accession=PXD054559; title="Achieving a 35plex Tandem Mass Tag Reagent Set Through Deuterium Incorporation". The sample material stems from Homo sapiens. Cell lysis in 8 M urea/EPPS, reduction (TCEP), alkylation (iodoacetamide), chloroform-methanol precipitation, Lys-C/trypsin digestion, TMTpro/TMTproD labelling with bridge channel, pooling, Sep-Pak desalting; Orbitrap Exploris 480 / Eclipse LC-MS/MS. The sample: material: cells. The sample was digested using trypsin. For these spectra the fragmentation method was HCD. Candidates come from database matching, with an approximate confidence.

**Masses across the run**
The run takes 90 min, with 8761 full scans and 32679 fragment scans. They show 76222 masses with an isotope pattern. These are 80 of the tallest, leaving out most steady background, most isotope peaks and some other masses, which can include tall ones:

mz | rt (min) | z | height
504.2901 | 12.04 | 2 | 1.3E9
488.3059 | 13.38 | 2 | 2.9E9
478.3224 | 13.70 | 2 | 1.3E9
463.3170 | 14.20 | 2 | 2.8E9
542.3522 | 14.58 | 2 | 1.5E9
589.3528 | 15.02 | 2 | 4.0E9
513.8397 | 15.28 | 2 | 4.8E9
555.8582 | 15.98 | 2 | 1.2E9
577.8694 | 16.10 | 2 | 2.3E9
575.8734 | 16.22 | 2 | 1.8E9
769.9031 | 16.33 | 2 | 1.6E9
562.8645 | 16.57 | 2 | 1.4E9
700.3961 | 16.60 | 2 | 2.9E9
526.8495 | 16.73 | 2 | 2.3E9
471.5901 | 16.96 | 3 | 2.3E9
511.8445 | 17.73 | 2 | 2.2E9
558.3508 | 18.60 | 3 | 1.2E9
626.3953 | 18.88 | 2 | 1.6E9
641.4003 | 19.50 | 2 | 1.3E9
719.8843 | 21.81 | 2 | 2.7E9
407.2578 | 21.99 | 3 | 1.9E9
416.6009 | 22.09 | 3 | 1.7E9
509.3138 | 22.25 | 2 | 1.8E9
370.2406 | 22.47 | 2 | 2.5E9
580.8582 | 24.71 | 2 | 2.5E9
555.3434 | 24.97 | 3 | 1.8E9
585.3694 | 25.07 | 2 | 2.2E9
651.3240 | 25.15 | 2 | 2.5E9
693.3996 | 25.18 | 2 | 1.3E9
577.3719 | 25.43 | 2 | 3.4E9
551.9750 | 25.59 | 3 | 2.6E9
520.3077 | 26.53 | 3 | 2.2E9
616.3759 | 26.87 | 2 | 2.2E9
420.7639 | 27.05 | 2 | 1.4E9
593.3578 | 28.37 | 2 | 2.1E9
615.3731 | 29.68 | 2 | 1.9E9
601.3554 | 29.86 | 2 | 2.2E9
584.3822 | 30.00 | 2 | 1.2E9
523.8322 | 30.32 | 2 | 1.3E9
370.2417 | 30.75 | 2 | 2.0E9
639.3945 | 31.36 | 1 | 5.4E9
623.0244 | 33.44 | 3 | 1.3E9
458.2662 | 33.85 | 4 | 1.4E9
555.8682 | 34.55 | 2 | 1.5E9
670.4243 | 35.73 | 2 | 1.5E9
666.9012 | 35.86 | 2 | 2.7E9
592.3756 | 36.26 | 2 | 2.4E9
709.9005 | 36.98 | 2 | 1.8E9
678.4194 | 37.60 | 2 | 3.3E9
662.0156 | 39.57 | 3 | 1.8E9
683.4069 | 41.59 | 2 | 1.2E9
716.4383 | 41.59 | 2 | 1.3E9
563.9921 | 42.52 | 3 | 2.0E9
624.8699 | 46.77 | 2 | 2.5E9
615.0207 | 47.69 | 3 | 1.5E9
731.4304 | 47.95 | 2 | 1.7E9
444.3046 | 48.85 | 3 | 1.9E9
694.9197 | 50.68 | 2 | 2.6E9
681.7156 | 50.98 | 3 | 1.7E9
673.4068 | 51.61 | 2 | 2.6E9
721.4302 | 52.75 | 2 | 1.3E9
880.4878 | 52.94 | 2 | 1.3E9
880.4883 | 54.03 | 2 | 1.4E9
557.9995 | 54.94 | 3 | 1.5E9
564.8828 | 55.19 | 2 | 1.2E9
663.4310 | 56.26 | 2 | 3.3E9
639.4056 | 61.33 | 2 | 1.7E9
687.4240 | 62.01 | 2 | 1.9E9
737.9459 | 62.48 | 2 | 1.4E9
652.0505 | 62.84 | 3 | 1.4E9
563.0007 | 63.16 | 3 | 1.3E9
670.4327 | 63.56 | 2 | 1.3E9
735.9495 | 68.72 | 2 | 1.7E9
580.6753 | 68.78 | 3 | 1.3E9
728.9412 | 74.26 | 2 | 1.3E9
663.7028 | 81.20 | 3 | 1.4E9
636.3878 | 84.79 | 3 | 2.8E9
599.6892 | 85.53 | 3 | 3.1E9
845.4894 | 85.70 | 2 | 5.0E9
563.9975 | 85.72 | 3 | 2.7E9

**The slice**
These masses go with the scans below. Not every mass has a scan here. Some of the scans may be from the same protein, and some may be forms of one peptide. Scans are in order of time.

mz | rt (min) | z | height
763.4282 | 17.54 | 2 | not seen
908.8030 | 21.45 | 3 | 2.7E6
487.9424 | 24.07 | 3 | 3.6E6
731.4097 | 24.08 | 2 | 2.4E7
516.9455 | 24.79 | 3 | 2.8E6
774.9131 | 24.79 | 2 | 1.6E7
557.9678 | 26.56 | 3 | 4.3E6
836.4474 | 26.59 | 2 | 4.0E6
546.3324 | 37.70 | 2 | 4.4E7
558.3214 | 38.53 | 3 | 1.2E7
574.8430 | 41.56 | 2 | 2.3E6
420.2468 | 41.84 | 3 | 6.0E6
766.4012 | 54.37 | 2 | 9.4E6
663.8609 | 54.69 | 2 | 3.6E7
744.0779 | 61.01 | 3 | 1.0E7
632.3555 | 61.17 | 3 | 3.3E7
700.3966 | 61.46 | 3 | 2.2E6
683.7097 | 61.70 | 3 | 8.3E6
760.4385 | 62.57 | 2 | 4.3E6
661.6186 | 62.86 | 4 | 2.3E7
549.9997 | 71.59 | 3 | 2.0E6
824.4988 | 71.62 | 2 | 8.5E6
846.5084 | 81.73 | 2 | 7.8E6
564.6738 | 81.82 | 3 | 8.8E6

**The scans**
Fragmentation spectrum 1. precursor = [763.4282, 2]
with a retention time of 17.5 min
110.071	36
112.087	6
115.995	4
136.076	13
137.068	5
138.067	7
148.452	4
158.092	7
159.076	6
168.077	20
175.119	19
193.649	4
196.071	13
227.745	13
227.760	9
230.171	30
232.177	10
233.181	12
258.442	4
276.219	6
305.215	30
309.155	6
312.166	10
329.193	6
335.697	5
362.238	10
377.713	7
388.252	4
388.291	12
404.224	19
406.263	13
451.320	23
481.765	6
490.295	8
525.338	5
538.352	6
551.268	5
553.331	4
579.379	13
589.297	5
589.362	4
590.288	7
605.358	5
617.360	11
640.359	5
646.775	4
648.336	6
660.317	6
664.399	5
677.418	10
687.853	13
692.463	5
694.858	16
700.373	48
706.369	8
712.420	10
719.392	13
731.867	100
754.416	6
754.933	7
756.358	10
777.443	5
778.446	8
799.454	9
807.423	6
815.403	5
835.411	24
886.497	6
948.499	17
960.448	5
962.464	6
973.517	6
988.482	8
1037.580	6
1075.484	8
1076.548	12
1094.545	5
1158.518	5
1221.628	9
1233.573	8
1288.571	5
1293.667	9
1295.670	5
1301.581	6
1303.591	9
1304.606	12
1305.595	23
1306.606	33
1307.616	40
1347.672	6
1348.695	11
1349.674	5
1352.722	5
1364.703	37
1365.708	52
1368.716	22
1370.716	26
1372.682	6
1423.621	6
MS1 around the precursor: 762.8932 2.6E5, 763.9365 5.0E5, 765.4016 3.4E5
Identified fragments: y1 +K(+304.21) at 451.320 | y2 +S at 538.352 | y4 +SS at 712.420 | y5 +S at 799.454 | y6 +S at 886.497 | y7 +S at 973.517 | b1 +(+304.21)-T at 406.263 | b2 +F at 553.331 | b3 +S at 640.359 | b7 at 988.482 | a2 at 525.338 | precursor-H2O++ at 754.416 | tag ion at 305.215
Match: (+304.21)-TFSSSSSSK(+304.21) [highly likely, 90%]
Source protein: Smoothelin (SMTN, P53814)

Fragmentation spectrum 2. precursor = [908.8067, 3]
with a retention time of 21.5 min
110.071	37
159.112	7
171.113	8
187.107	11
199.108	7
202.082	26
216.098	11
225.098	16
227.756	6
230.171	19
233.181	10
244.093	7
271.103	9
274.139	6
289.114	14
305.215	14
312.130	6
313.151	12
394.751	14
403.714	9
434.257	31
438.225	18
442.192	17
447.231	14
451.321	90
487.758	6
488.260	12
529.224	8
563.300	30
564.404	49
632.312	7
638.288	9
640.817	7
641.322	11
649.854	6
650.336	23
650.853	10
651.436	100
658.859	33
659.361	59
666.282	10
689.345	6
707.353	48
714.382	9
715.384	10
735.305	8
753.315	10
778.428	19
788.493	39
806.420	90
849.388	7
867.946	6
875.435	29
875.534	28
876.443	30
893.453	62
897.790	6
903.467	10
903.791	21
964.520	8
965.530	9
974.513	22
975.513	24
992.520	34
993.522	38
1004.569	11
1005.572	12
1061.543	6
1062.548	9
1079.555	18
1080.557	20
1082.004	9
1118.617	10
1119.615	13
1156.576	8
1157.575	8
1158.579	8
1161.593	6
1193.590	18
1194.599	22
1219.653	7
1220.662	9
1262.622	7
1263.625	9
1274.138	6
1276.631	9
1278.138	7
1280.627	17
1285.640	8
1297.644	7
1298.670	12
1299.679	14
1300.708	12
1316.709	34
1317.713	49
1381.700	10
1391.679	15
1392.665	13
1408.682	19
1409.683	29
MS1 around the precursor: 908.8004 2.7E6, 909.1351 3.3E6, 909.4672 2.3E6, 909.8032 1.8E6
Identified fragments: y1 +K(+304.21) at 451.321 | y2 +I at 564.404 | y3 +S at 651.436 | y4 +H at 788.493 | y4++ at 394.751 | y5 +S at 875.534 | y6 +E at 1004.569 | y7 +N at 1118.617 | y8 +T at 1219.653 | y9 +P at 1316.709 | y9++ at 658.859 | b1 +(+304.21)-E at 434.257 | b2 +E at 563.300 | b3 +S at 650.336 | b4 +G at 707.353 | b5 +V at 806.420 | b6 +S at 893.453 | b7 +V at 992.520 | b8 +S at 1079.555 | b9 +N at 1193.590 | b10 +S at 1280.627 | b11 +Q at 1408.682 | y9-NH3 at 1299.679 | y9-H2O++ at 649.854 | y10-NH3++ at 714.382 | b4-H2O at 689.345 | b6-H2O at 875.435 | b7-H2O at 974.513 | b8-H2O at 1061.543 | b10-H2O at 1262.622 | a5 at 778.428 | a7 at 964.520 | internal VS-CO at 159.112 | internal PT-CO at 171.113 | internal VS at 187.107 | internal PT at 199.108 | internal SN at 202.082 | internal SQ at 216.098 | internal SH at 225.098 | internal NE at 244.093 | internal SNS-H2O at 271.103 | internal SVS at 274.139 | internal SNS at 289.114 | internal SHS at 312.130 | internal SQP at 313.151 | internal PTNE at 442.192 | internal PTNES at 529.224 | internal PTNESH at 666.282 | H immonium at 110.071 | tag ion at 305.215 | b6-H2O iso1 at 876.443 | a7 iso1 at 965.530 | b7-H2O iso1 at 975.513 | b7 iso1 at 993.522 | y6 iso1 at 1005.572 | b8 iso1 at 1080.557 | y7 iso1 at 1119.615 | b9 iso1 at 1194.599 | y8 iso1 at 1220.662 | b10-H2O iso1 at 1263.625 | y9 iso1 at 1317.713 | b11 iso1 at 1409.683
Match: (+304.21)-EESGVSVSNSQPTNESHSIK(+304.21) [almost certain, 99%]
Source protein: Equilibrative nucleoside transporter 1 (SLC29A1, Q99808)

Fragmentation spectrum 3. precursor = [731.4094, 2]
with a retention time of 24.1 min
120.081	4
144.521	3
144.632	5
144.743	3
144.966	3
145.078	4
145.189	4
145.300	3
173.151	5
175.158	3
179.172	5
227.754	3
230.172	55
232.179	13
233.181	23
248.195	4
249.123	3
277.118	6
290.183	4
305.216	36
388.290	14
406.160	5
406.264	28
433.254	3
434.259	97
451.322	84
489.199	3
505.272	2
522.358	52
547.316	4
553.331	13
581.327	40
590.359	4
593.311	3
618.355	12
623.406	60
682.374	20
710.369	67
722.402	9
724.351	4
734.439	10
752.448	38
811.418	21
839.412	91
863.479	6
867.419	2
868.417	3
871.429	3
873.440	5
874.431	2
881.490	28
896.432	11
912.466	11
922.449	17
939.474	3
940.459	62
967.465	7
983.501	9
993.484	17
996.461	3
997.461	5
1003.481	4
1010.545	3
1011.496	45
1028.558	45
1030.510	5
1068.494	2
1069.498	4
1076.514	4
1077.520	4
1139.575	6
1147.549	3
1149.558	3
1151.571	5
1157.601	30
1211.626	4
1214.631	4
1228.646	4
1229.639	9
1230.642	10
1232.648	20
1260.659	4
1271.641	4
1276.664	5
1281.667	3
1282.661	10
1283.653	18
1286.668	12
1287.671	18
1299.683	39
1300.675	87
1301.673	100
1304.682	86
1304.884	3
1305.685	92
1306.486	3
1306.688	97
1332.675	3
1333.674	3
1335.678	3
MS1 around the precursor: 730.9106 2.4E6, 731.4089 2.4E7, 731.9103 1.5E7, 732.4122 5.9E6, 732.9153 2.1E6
Identified fragments: y1 +K(+304.21) at 451.322 | y2 +A at 522.358 | y3 +T at 623.406 | y4 +E at 752.448 | y5 +E at 881.490 | y6 +F at 1028.558 | b1 +(+304.21)-E at 434.259 | b2 +F at 581.327 | b3 +E at 710.369 | b4 +E at 839.412 | b5 +T at 940.459 | b6 +A at 1011.496 | y4-H2O at 734.439 | y5-H2O at 863.479 | y6-H2O at 1010.545 | b5-H2O at 922.449 | b6-H2O at 993.484 | a1 at 406.264 | a2 at 553.331 | a3 at 682.374 | a4 at 811.418 | a5 at 912.466 | a6 at 983.501 | precursor-H2O++ at 722.402 | internal FE-CO at 249.123 | internal FE at 277.118 | internal FEE at 406.160 | F immonium at 120.081 | tag ion at 305.216
Match: (+304.21)-EFEETAK(+304.21) [almost certain, 99%]
Source protein: Baculoviral IAP repeat-containing protein 5 (BIRC5, O15392)

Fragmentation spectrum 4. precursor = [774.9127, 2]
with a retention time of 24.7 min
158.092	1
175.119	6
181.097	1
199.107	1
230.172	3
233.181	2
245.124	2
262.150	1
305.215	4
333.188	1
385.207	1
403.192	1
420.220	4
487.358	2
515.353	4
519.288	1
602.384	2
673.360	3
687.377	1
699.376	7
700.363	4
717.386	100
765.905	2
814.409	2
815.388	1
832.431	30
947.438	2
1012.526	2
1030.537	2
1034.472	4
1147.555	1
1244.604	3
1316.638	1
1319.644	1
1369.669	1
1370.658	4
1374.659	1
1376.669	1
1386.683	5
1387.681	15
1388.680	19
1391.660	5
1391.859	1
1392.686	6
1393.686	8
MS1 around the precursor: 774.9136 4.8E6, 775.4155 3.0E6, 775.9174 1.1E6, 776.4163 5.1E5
Identified fragments: y1 +R at 175.119 | y2 +S at 262.150 | y3 +A at 333.188 | y4 +S at 420.220 | y5 +V at 519.288 | y7 +PT at 717.386 | y9 +DD at 947.438 | y10 +S at 1034.472 | y11 +L at 1147.555 | b2 +(+304.21)-PL at 515.353 | b3 +S at 602.384 | b5 +DD at 832.431 | b7 +PT at 1030.537 | y1-NH3 at 158.092 | y2-NH3 at 245.124 | y4-NH3 at 403.192 | y7-H2O at 699.376 | y7-NH3 at 700.363 | y8-H2O at 814.409 | y8-NH3 at 815.388 | b7-H2O at 1012.526 | a2 at 487.358 | precursor-H2O++ at 765.905 | internal PT-H2O at 181.097 | internal PT at 199.107 | internal PTVS at 385.207 | tag ion at 305.215
Match: (+304.21)-PLSDDPTVSASR [almost certain, 99%]
Source protein: Proteasome assembly chaperone 2 (PSMG2, Q969U7)

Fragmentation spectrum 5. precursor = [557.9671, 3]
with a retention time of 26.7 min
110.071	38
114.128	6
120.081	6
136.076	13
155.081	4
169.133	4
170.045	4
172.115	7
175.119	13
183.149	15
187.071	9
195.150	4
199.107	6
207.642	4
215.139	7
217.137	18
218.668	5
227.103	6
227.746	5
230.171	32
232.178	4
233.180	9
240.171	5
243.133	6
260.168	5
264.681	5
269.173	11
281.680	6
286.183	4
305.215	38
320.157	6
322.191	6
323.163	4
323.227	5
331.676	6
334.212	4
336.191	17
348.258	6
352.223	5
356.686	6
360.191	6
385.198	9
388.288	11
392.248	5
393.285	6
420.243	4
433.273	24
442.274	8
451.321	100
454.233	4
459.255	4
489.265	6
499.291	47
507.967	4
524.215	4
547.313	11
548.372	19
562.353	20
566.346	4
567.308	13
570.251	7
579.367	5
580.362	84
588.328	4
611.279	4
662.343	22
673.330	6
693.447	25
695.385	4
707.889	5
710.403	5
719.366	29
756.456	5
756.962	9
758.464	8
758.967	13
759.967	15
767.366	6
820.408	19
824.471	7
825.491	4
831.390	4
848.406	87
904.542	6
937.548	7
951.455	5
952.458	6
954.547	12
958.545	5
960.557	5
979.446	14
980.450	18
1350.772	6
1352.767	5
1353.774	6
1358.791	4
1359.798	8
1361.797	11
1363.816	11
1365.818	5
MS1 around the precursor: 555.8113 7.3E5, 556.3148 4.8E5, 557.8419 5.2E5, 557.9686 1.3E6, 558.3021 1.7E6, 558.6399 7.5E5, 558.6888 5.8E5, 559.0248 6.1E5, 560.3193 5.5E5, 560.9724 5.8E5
Identified fragments: y1 +K(+304.21) at 451.321 | y2 +E at 580.362 | y3 +L at 693.447 | b1 +(+304.21)-Q at 433.273 | b2 +N at 547.313 | b3 +D at 662.343 | b4 +G at 719.366 | b5 +E at 848.406 | b6 +M at 979.446 | y2-H2O at 562.353 | y2-H2O++ at 281.680 | a5 at 820.408 | a6 at 951.455 | tag ion at 305.215 | a6 iso1 at 952.458
Match: (+304.21)-QNDGEMLEK(+304.21) [almost certain, 99%]
Source protein: Calmegin (CLGN, O14967)

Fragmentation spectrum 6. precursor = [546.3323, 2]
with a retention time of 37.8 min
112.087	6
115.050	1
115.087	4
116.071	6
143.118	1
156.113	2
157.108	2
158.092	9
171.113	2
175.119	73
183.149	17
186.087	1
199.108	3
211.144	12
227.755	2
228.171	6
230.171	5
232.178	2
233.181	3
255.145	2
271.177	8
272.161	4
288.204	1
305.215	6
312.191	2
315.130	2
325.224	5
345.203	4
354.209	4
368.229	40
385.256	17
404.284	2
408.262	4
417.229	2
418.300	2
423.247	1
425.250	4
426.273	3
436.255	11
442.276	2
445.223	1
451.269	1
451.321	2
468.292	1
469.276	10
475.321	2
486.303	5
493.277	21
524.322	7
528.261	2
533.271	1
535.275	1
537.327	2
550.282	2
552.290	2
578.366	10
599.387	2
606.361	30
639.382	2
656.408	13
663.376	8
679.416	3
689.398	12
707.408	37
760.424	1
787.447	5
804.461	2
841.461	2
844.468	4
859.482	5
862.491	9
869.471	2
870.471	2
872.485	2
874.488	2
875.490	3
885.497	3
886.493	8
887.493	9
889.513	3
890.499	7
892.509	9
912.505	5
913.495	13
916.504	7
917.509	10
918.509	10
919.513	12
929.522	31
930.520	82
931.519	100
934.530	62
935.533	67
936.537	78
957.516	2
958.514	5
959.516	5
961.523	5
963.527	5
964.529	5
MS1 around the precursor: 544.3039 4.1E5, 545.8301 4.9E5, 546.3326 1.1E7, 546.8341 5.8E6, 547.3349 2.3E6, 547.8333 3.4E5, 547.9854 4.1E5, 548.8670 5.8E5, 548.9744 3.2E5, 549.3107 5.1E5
Identified fragments: y1 +R at 175.119 | y2 +L at 288.204 | y3 +P at 385.256 | y4 +T at 486.303 | y5 +I at 599.387 | y6 +G at 656.408 | b1 +(+304.21)-M at 436.255 | b2 +G at 493.277 | b3 +I at 606.361 | b4 +T at 707.408 | b5 +P at 804.461 | y1-H2O at 157.108 | y1-NH3 at 158.092 | y2-NH3 at 271.177 | y3-NH3 at 368.229 | y4-H2O at 468.292 | y4-NH3 at 469.276 | y6-NH3 at 639.382 | b4-H2O at 689.398 | a1 at 408.262 | a3 at 578.366 | a4 at 679.416 | precursor-H2O++ at 537.327 | internal GIT at 272.161 | internal ITP at 312.191 | R-NH3 immonium at 112.087 | tag ion at 305.215
Match: (+304.21)-MGITPLR [highly likely, 90%]; else (+304.21)-MGLTPLR [less likely, 5%]
These differ only by I and L, which have the same mass.
Source protein: General transcription factor 3C polypeptide 1 (GTF3C1, Q12789) (or a close relative)

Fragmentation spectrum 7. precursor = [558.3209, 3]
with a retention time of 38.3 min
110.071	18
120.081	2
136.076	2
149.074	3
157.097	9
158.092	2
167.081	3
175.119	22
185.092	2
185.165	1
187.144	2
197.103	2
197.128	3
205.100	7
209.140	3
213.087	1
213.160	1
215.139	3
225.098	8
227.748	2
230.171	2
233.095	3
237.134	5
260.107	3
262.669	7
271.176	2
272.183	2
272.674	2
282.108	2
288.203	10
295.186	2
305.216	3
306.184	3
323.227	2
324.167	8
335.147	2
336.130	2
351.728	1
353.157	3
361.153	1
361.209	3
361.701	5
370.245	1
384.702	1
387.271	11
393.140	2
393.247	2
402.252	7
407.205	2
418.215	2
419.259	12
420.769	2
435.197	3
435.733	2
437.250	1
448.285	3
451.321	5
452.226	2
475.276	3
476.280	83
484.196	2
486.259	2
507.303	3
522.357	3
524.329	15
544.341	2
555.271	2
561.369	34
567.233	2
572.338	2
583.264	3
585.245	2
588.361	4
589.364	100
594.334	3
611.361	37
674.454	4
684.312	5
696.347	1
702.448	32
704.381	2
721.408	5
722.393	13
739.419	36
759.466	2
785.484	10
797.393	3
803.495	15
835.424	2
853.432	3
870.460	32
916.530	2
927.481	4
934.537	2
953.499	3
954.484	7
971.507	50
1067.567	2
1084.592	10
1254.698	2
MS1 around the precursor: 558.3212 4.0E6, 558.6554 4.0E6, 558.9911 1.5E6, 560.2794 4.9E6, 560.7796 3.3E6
Identified fragments: y1 +R at 175.119 | y2 +I at 288.203 | y3 +V at 387.271 | y4 +H at 524.329 | y4++ at 262.669 | y5 +S at 611.361 | y5++ at 306.184 | y6 +Q at 739.419 | y7 +M at 870.460 | y7++ at 435.733 | y8 +T at 971.507 | y8++ at 486.259 | y9 +I at 1084.592 | y11 +GL at 1254.698 | b1 +(+304.21)-N at 419.259 | b2 +G at 476.280 | b3 +L at 589.364 | b4 +I at 702.448 | b5 +T at 803.495 | b6 +M at 934.537 | y1-NH3 at 158.092 | y2-NH3 at 271.176 | y3-NH3 at 370.245 | y4-NH3 at 507.303 | y5-NH3 at 594.334 | y6-H2O at 721.408 | y6-NH3 at 722.393 | y6-H2O++ at 361.209 | y6-NH3++ at 361.701 | y7-NH3 at 853.432 | y8-H2O at 953.499 | y8-NH3 at 954.484 | y9-NH3 at 1067.567 | b3-NH3 at 572.338 | b5-H2O at 785.484 | b6-H2O at 916.530 | a2 at 448.285 | a3 at 561.369 | a4 at 674.454 | internal VI-CO at 185.165 | internal IT-CO at 187.144 | internal SH-CO at 197.103 | internal IT-H2O at 197.128 | internal TM-CO at 205.100 | internal HV-CO at 209.140 | internal VI at 213.160 | internal IT at 215.139 | internal SH at 225.098 | internal TM at 233.095 | internal HV at 237.134 | internal MQ at 260.107 | internal SHV at 324.167 | internal QSH-H2O at 335.147 | internal QSH at 353.157 | internal TMQ at 361.153 | internal SHVI at 437.250 | internal QSHV at 452.226 | internal MQSH at 484.196 | H immonium at 110.071 | tag ion at 305.216
Match: (+304.21)-NGLITMQSHVIR [almost certain, 99%]
Source protein: General transcription factor 3C polypeptide 1 (GTF3C1, Q12789)

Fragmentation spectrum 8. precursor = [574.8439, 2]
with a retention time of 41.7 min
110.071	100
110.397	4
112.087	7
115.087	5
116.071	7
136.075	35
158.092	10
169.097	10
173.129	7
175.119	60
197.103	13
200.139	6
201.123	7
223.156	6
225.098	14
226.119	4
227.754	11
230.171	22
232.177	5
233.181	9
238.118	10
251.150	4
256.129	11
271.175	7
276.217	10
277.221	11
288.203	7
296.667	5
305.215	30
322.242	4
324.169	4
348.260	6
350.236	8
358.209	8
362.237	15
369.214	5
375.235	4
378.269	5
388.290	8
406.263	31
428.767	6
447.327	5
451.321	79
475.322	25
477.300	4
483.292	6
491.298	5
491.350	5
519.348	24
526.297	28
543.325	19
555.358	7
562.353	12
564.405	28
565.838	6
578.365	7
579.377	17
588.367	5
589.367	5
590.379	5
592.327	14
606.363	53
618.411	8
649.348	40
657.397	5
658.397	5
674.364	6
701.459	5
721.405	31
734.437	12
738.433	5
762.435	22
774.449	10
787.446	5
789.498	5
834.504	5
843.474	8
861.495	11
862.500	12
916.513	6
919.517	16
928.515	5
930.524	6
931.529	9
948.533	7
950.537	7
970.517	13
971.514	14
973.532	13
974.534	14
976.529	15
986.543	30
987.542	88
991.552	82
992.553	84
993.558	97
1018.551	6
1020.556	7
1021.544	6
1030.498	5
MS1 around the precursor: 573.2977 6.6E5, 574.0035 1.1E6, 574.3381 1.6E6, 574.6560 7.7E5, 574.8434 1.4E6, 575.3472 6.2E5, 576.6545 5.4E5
Identified fragments: y1 +R at 175.119 | y2 +L at 288.203 | y3 +S at 375.235 | y5 +PA at 543.325 | y6 +M at 674.364 | y7 +L at 787.446 | b1 +(+304.21)-G at 362.237 | b2 +L at 475.322 | b3 +M at 606.363 | b5 +PA at 774.449 | b6 +S at 861.495 | y1-NH3 at 158.092 | y2-NH3 at 271.175 | y3-NH3 at 358.209 | y5-NH3 at 526.297 | b6-H2O at 843.474 | a2 at 447.327 | a3 at 578.365 | precursor-H2O++ at 565.838 | R-NH3 immonium at 112.087 | tag ion at 305.215 | b6 iso1 at 862.500
Match: (+304.21)-GLMPASLR [almost certain, 98%]
Source protein: Centrosomal protein of 112 kDa (CEP112, Q8N8E3)

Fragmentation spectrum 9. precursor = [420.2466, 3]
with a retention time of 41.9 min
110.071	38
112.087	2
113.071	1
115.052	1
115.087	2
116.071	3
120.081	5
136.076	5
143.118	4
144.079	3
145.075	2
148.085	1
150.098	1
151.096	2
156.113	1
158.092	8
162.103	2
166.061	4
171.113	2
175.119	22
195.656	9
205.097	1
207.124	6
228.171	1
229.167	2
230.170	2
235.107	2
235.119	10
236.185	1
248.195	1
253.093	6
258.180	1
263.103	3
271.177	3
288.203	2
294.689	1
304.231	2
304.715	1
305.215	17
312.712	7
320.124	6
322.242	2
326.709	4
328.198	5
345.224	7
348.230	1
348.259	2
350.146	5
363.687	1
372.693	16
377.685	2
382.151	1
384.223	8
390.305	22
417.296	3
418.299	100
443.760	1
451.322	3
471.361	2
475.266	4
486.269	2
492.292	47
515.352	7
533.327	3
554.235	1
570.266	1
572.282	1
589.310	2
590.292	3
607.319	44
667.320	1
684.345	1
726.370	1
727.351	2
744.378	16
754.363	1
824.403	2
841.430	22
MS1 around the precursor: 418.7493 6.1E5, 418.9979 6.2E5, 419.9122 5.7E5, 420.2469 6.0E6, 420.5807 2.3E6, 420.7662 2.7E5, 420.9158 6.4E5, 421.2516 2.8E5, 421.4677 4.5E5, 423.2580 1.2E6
Identified fragments: y1 +R at 175.119 | y2 +L at 288.203 | y3 +G at 345.224 | y4 +F at 492.292 | y5 +D at 607.319 | y6 +H at 744.378 | y6++ at 372.693 | y7 +P at 841.430 | b1 +(+304.21)-I at 418.299 | b2 +P at 515.352 | b3++ +H at 326.709 | b4++ +D at 384.223 | b6++ +FG at 486.269 | y1-NH3 at 158.092 | y2-NH3 at 271.177 | y3-NH3 at 328.198 | y4-NH3 at 475.266 | y5-H2O at 589.310 | y5-NH3 at 590.292 | y6-H2O at 726.370 | y6-NH3 at 727.351 | y6-H2O++ at 363.687 | y7-NH3 at 824.403 | a1 at 390.305 | internal GL-CO at 143.118 | internal GL at 171.113 | internal FG at 205.097 | internal PH-CO at 207.124 | internal DF-CO at 235.107 | internal PH at 235.119 | internal HD at 253.093 | internal DF at 263.103 | internal DFG at 320.124 | internal PHD at 350.146 | internal PHDFG at 554.235 | internal PHDFGL at 667.320 | H immonium at 110.071 | R-NH3 immonium at 112.087 | F immonium at 120.081 | tag ion at 305.215
Match: (+304.21)-IPHDFGLR [almost certain, 99%]
Source protein: Poly [ADP-ribose] polymerase 2 (PARP2, Q9UGN5)

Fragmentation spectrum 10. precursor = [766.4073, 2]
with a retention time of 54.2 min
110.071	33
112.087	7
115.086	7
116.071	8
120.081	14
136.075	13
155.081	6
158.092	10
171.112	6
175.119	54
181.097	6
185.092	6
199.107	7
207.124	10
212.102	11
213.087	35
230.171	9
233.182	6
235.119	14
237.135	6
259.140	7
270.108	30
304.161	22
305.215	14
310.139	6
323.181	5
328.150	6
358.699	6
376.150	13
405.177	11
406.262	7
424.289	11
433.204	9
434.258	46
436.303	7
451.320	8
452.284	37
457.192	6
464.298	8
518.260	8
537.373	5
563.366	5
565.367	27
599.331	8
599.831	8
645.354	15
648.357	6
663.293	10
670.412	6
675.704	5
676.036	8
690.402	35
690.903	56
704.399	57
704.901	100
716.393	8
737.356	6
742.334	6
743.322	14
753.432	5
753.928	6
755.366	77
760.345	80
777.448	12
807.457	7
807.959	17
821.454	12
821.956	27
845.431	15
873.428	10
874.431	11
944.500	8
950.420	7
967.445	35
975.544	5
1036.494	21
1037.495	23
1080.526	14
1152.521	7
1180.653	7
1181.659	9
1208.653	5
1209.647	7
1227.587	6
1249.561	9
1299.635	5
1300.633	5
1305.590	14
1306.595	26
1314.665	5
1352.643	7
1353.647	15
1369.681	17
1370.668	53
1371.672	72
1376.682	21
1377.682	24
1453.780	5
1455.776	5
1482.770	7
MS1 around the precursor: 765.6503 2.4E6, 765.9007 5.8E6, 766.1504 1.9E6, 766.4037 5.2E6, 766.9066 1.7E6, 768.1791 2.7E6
Identified fragments: y1 +R at 175.119 | y7 at 755.366 | y9 +PD at 967.445 | y10 +L at 1080.526 | b1 +(+304.21)-F at 452.284 | b2 +L at 565.367 | b4 +PD at 777.448 | y1-NH3 at 158.092 | y2-NH3 at 259.140 | y7-H2O at 737.356 | y9-NH3 at 950.420 | a1 at 424.289 | a2 at 537.373 | R-NH3 immonium at 112.087 | F immonium at 120.081 | tag ion at 305.215
Match: (+304.21)-FLPDSTGSFTR [more likely than not, 65%]
Source protein: Nuclear factor NF-kappa-B p105 subunit (NFKB1, P19838), if the peptide is right

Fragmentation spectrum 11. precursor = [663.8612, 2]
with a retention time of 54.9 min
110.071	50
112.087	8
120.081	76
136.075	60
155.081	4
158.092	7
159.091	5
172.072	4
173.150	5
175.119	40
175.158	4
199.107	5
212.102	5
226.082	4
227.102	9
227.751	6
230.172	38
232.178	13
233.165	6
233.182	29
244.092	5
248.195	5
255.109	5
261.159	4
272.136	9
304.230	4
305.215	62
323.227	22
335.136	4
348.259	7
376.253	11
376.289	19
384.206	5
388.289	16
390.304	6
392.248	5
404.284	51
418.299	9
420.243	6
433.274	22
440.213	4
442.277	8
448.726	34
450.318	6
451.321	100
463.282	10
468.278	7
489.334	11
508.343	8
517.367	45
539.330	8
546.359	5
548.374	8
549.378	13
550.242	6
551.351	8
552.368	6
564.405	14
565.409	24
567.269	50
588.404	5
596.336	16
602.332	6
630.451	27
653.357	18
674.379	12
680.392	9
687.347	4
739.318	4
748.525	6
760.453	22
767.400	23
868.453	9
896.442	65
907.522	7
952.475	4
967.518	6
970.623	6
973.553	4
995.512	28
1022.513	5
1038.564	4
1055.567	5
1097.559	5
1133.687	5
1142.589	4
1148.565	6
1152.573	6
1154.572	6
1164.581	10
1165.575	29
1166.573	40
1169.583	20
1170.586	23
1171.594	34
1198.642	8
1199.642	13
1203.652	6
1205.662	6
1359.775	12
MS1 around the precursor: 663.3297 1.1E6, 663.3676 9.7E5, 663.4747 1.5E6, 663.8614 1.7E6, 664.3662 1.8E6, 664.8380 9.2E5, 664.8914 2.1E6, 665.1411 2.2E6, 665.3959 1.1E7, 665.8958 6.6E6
Identified fragments: y1 +R at 175.119 | y4 +FMN at 567.269 | y6 +GD at 739.318 | b1 +(+304.21)-A at 376.253 | b2 +L at 489.334 | b3 +V at 588.404 | b5 +GD at 760.453 | b6 +F at 907.522 | b7 +M at 1038.564 | y1-NH3 at 158.092 | y2-NH3 at 272.136 | y4-NH3 at 550.242 | a1 at 348.259 | R-NH3 immonium at 112.087 | F immonium at 120.081 | tag ion at 305.215
Match: (+304.21)-ALVGDFMNR [almost certain, 99%]
Source protein: General transcription factor 3C polypeptide 1 (GTF3C1, Q12789)

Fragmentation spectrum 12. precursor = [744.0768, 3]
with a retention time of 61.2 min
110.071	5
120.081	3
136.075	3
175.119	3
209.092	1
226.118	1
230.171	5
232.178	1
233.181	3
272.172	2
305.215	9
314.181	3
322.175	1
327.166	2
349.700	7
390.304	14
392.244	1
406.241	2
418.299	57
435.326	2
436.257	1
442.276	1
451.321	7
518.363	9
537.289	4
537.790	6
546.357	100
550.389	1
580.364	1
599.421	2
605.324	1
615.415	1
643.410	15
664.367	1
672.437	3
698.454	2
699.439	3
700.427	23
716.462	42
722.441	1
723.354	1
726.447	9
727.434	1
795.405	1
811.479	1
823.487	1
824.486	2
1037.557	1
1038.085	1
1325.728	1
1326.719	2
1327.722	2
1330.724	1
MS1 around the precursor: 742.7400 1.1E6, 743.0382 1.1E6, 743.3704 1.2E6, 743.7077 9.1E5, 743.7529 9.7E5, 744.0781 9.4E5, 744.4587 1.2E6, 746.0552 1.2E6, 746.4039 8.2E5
Identified fragments: y1 +K(+304.21) at 451.321 | y2 +V at 550.389 | y4 +GD at 722.441 | y5 +T at 823.487 | b1 +(+304.21)-H at 442.276 | b3++ +AN at 314.181 | b4++ +A at 349.700 | b5 +L at 811.479 | b5++ at 406.241 | b7++ +FD at 537.289 | H immonium at 110.071 | F immonium at 120.081 | Y immonium at 136.075 | tag ion at 305.215 | b7++ iso1 at 537.790 | y5 iso1 at 824.486
Match: (+304.21)-HANALFDYAVTGDVK(+304.21) at M+1 [highly likely, 90%]
Source protein: Nuclear factor NF-kappa-B p105 subunit (NFKB1, P19838)

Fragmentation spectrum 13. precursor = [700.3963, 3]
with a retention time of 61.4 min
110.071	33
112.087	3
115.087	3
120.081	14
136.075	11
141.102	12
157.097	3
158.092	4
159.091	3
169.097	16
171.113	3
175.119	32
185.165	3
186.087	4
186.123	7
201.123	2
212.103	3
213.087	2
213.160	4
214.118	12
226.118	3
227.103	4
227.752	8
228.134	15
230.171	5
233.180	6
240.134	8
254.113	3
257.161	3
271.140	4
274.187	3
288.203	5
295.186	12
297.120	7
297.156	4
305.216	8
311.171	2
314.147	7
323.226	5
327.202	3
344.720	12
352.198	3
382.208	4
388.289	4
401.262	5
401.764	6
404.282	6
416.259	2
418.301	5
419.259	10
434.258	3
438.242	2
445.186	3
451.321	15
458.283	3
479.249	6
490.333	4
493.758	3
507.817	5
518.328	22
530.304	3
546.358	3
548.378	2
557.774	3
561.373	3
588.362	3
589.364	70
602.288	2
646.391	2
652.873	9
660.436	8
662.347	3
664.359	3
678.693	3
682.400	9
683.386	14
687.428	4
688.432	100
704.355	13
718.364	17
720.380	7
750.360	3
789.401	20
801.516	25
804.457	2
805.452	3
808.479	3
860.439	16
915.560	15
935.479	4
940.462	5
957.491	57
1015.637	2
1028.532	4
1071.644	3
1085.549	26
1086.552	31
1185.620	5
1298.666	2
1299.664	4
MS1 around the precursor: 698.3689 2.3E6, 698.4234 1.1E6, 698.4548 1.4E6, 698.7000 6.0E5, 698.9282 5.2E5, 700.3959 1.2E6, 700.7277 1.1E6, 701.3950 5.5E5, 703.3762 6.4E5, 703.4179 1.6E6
Identified fragments: y1 +R at 175.119 | y2 +V at 274.187 | y4 +AA at 416.259 | y5 +N at 530.304 | y7 +GM at 718.364 | y8 +A at 789.401 | y9 +A at 860.439 | y10 +P at 957.491 | y10++ at 479.249 | y11 +A at 1028.532 | y12 +G at 1085.549 | y14 +NV at 1298.666 | b1 +(+304.21)-N at 419.259 | b2 +V at 518.328 | b3 +A at 589.364 | b4 +V at 688.432 | b5 +I at 801.516 | b6 +N at 915.560 | b8 +VG at 1071.644 | y1-NH3 at 158.092 | y2-NH3 at 257.161 | y10-NH3 at 940.462 | a2 at 490.333 | a3 at 561.373 | a4 at 660.436 | internal AP-CO at 141.102 | internal VG at 157.097 | internal AP at 169.097 | internal VA at 171.113 | internal VI-CO at 185.165 | internal NA at 186.087 | internal NV-CO at 186.123 | internal VI at 213.160 | internal NV at 214.118 | internal GAP at 226.118 | internal IN at 228.134 | internal APA at 240.134 | internal NVG at 271.140 | internal GAPA at 297.156 | internal APAA at 311.171 | internal VIN at 327.202 | R-NH3 immonium at 112.087 | tag ion at 305.216 | y12 iso1 at 1086.552 | y14 iso1 at 1299.664
Match: (+304.21)-NVAVINVGAPAAGMNAAVR [almost certain, 99%]
Source protein: ATP-dependent 6-phosphofructokinase, platelet type (PFKP, Q01813)

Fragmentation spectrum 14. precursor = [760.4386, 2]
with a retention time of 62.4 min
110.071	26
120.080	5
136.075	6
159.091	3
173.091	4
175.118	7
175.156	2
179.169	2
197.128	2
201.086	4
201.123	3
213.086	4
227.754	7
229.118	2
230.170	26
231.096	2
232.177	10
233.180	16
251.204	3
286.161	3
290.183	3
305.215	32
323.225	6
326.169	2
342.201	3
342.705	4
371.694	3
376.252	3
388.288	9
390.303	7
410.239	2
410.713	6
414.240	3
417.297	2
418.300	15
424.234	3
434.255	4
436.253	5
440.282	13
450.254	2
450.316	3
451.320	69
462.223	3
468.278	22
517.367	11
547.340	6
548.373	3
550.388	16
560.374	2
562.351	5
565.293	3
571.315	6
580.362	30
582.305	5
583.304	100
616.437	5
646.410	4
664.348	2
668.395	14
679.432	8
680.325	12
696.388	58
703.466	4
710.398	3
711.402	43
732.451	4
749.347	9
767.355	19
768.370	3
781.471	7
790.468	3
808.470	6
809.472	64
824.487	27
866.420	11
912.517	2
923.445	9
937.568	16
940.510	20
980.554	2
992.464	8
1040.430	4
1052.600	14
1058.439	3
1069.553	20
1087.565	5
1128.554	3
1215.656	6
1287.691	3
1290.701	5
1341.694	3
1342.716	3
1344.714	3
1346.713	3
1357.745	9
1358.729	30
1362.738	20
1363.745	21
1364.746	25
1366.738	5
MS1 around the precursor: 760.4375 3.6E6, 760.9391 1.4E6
Identified fragments: y1 +K(+304.21) at 451.320 | y2 +E at 580.362 | y3 +M at 711.402 | y4 +L at 824.487 | y5 +I at 937.568 | y6 +D at 1052.600 | b1 +(+304.21)-Y at 468.278 | b2 +D at 583.304 | b3 +I at 696.388 | b4 +L at 809.472 | b5 +M at 940.510 | b6 +E at 1069.553 | y2-H2O at 562.351 | b2-H2O at 565.293 | a1 at 440.282 | a3 at 668.395 | a5 at 912.517 | internal DI-CO at 201.123 | internal DI at 229.118 | internal DIL at 342.201 | Y immonium at 136.075 | tag ion at 305.215
Match: (+304.21)-YDILMEK(+304.21) [almost certain, 99%]
Source protein: General transcription factor 3C polypeptide 1 (GTF3C1, Q12789)

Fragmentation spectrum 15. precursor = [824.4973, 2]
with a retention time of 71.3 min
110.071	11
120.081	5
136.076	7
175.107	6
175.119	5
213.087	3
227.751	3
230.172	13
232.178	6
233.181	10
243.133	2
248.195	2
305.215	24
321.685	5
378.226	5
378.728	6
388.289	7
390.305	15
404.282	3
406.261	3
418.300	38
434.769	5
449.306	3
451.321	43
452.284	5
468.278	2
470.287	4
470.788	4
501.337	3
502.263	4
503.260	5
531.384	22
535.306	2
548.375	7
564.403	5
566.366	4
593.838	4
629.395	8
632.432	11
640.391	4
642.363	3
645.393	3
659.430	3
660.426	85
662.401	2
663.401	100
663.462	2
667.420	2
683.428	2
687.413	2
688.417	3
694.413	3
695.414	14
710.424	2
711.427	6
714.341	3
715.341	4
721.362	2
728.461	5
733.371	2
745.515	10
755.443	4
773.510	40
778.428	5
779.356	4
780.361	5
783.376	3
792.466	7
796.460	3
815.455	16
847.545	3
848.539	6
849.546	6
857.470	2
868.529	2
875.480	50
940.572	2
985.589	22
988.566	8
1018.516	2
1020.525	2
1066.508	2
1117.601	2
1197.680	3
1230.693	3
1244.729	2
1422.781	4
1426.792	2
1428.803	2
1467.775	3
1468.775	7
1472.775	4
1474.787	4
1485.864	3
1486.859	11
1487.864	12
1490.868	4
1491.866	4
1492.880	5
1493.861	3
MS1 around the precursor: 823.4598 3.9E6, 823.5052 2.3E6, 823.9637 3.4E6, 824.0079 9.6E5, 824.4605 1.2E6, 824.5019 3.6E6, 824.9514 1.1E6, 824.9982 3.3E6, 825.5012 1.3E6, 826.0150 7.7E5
Identified fragments: y1 +K(+304.21) at 451.321 | y3 +PD at 663.401 | y4 +D at 778.428 | y5 +P at 875.480 | y6 +I at 988.566 | y7 +E at 1117.601 | y8 +L at 1230.693 | b1 +(+304.21)-L at 418.300 | b2 +L at 531.384 | b3 +E at 660.426 | b4 +I at 773.510 | b6 +PD at 985.589 | b8 +PD at 1197.680 | y3-H2O at 645.393 | y5-H2O at 857.470 | a1 at 390.305 | a3 at 632.432 | a4 at 745.515 | internal PD at 213.087 | internal LE at 243.133 | tag ion at 305.215
Match: (+304.21)-LLEIPDPDK(+304.21) [almost certain, 99%]
Source protein: Nuclear factor NF-kappa-B p105 subunit (NFKB1, P19838)

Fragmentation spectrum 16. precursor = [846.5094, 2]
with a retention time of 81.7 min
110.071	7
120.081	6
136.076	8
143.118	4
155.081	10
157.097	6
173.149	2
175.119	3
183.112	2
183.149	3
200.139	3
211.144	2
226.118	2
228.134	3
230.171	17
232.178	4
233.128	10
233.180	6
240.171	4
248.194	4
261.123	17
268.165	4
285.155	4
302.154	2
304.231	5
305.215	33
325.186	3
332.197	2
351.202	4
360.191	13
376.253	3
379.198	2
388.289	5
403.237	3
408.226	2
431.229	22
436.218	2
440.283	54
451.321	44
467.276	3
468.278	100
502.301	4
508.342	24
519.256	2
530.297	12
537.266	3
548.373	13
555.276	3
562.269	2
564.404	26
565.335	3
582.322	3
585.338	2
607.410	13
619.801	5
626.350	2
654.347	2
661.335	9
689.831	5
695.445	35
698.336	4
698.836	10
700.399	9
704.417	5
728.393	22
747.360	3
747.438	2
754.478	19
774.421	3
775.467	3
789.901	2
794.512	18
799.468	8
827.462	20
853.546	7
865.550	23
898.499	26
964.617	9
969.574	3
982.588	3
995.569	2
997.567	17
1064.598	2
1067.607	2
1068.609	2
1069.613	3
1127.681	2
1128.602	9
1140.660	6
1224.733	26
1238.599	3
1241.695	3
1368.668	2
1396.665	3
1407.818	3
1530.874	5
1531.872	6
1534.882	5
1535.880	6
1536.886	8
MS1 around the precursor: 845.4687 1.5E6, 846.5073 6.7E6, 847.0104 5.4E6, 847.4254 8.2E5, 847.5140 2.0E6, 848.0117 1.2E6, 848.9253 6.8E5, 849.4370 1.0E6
Identified fragments: y1 +K(+304.21) at 451.321 | y2 +L at 564.404 | y3 +M at 695.445 | y4 +V at 794.512 | y5 +A at 865.550 | y6 +V at 964.617 | y7 +Y at 1127.681 | y8 +P at 1224.733 | b1 +(+304.21)-Y at 468.278 | b2 +P at 565.335 | b3 +Y at 728.393 | b4 +V at 827.462 | b5 +A at 898.499 | b6 +V at 997.567 | b7 +M at 1128.602 | b8 +L at 1241.695 | a1 at 440.283 | a3 at 700.399 | a4 at 799.468 | a6 at 969.574 | internal PY-CO at 233.128 | internal PY at 261.123 | internal AVM at 302.154 | internal PYV at 360.191 | internal PYVA at 431.229 | internal PYVAV at 530.297 | internal PYVAVM at 661.335 | Y immonium at 136.076 | tag ion at 305.215
Match: (+304.21)-YPYVAVMLK(+304.21) [almost certain, 99%]
Source protein: COMM domain-containing protein 6 (COMMD6, Q7Z4G1)

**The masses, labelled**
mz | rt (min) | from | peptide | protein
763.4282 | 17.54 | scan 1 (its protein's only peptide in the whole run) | (+304.21)-TFSSSSSSK(+304.21) | SMTN (rests on one peptide)
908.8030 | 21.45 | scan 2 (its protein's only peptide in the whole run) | (+304.21)-EESGVSVSNSQPTNESHSIK(+304.21) | SLC29A1 (rests on one peptide)
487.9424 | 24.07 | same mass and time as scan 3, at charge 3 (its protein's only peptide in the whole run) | (+304.21)-EFEETAK(+304.21) | BIRC5 (rests on one peptide)
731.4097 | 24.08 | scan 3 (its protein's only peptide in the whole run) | (+304.21)-EFEETAK(+304.21) | BIRC5 (rests on one peptide)
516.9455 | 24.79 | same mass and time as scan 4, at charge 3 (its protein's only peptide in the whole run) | (+304.21)-PLSDDPTVSASR | PSMG2 (rests on one peptide)
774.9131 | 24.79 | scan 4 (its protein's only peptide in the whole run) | (+304.21)-PLSDDPTVSASR | PSMG2 (rests on one peptide)
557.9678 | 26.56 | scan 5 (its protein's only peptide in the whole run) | (+304.21)-QNDGEMLEK(+304.21) | CLGN (rests on one peptide)
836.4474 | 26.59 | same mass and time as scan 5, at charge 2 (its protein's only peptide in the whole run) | (+304.21)-QNDGEMLEK(+304.21) | CLGN (rests on one peptide)
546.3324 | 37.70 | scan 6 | (+304.21)-MGITPLR | GTF3C1 (or a close relative)
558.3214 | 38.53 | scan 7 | (+304.21)-NGLITMQSHVIR | GTF3C1
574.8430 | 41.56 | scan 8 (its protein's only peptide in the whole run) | (+304.21)-GLMPASLR | CEP112 (rests on one peptide)
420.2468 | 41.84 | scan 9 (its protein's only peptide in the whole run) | (+304.21)-IPHDFGLR | PARP2 (rests on one peptide)
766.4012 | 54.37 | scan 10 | (+304.21)-FLPDSTGSFTR (uncertain) | NFKB1, if the peptide is right
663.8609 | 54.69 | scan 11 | (+304.21)-ALVGDFMNR | GTF3C1
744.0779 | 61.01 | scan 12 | (+304.21)-HANALFDYAVTGDVK(+304.21) at M+1 | NFKB1
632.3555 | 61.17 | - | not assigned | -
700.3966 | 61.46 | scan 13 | (+304.21)-NVAVINVGAPAAGMNAAVR | PFKP
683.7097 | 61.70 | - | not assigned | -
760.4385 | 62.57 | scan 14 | (+304.21)-YDILMEK(+304.21) | GTF3C1
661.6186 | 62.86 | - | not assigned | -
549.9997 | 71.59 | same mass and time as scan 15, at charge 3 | (+304.21)-LLEIPDPDK(+304.21) | NFKB1
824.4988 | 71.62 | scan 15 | (+304.21)-LLEIPDPDK(+304.21) | NFKB1
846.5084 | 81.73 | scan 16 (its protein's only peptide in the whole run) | (+304.21)-YPYVAVMLK(+304.21) | COMMD6 (rests on one peptide)
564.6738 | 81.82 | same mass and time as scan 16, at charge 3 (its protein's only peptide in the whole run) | (+304.21)-YPYVAVMLK(+304.21) | COMMD6 (rests on one peptide)

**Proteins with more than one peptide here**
- Scans 6, 7, 11 and 14: 4 peptides of General transcription factor 3C polypeptide 1 (GTF3C1, Q12789). These scans cover residues 219-230, 255-261, 771-777 and 1345-1353 of its 2109 residues. 1 of the peptides could also come from a close relative.
- Scans 12 and 15: 2 peptides of Nuclear factor NF-kappa-B p105 subunit (NFKB1, P19838). These scans cover residues 512-526 and 822-830 of its 968 residues. Scan 10 may belong here too.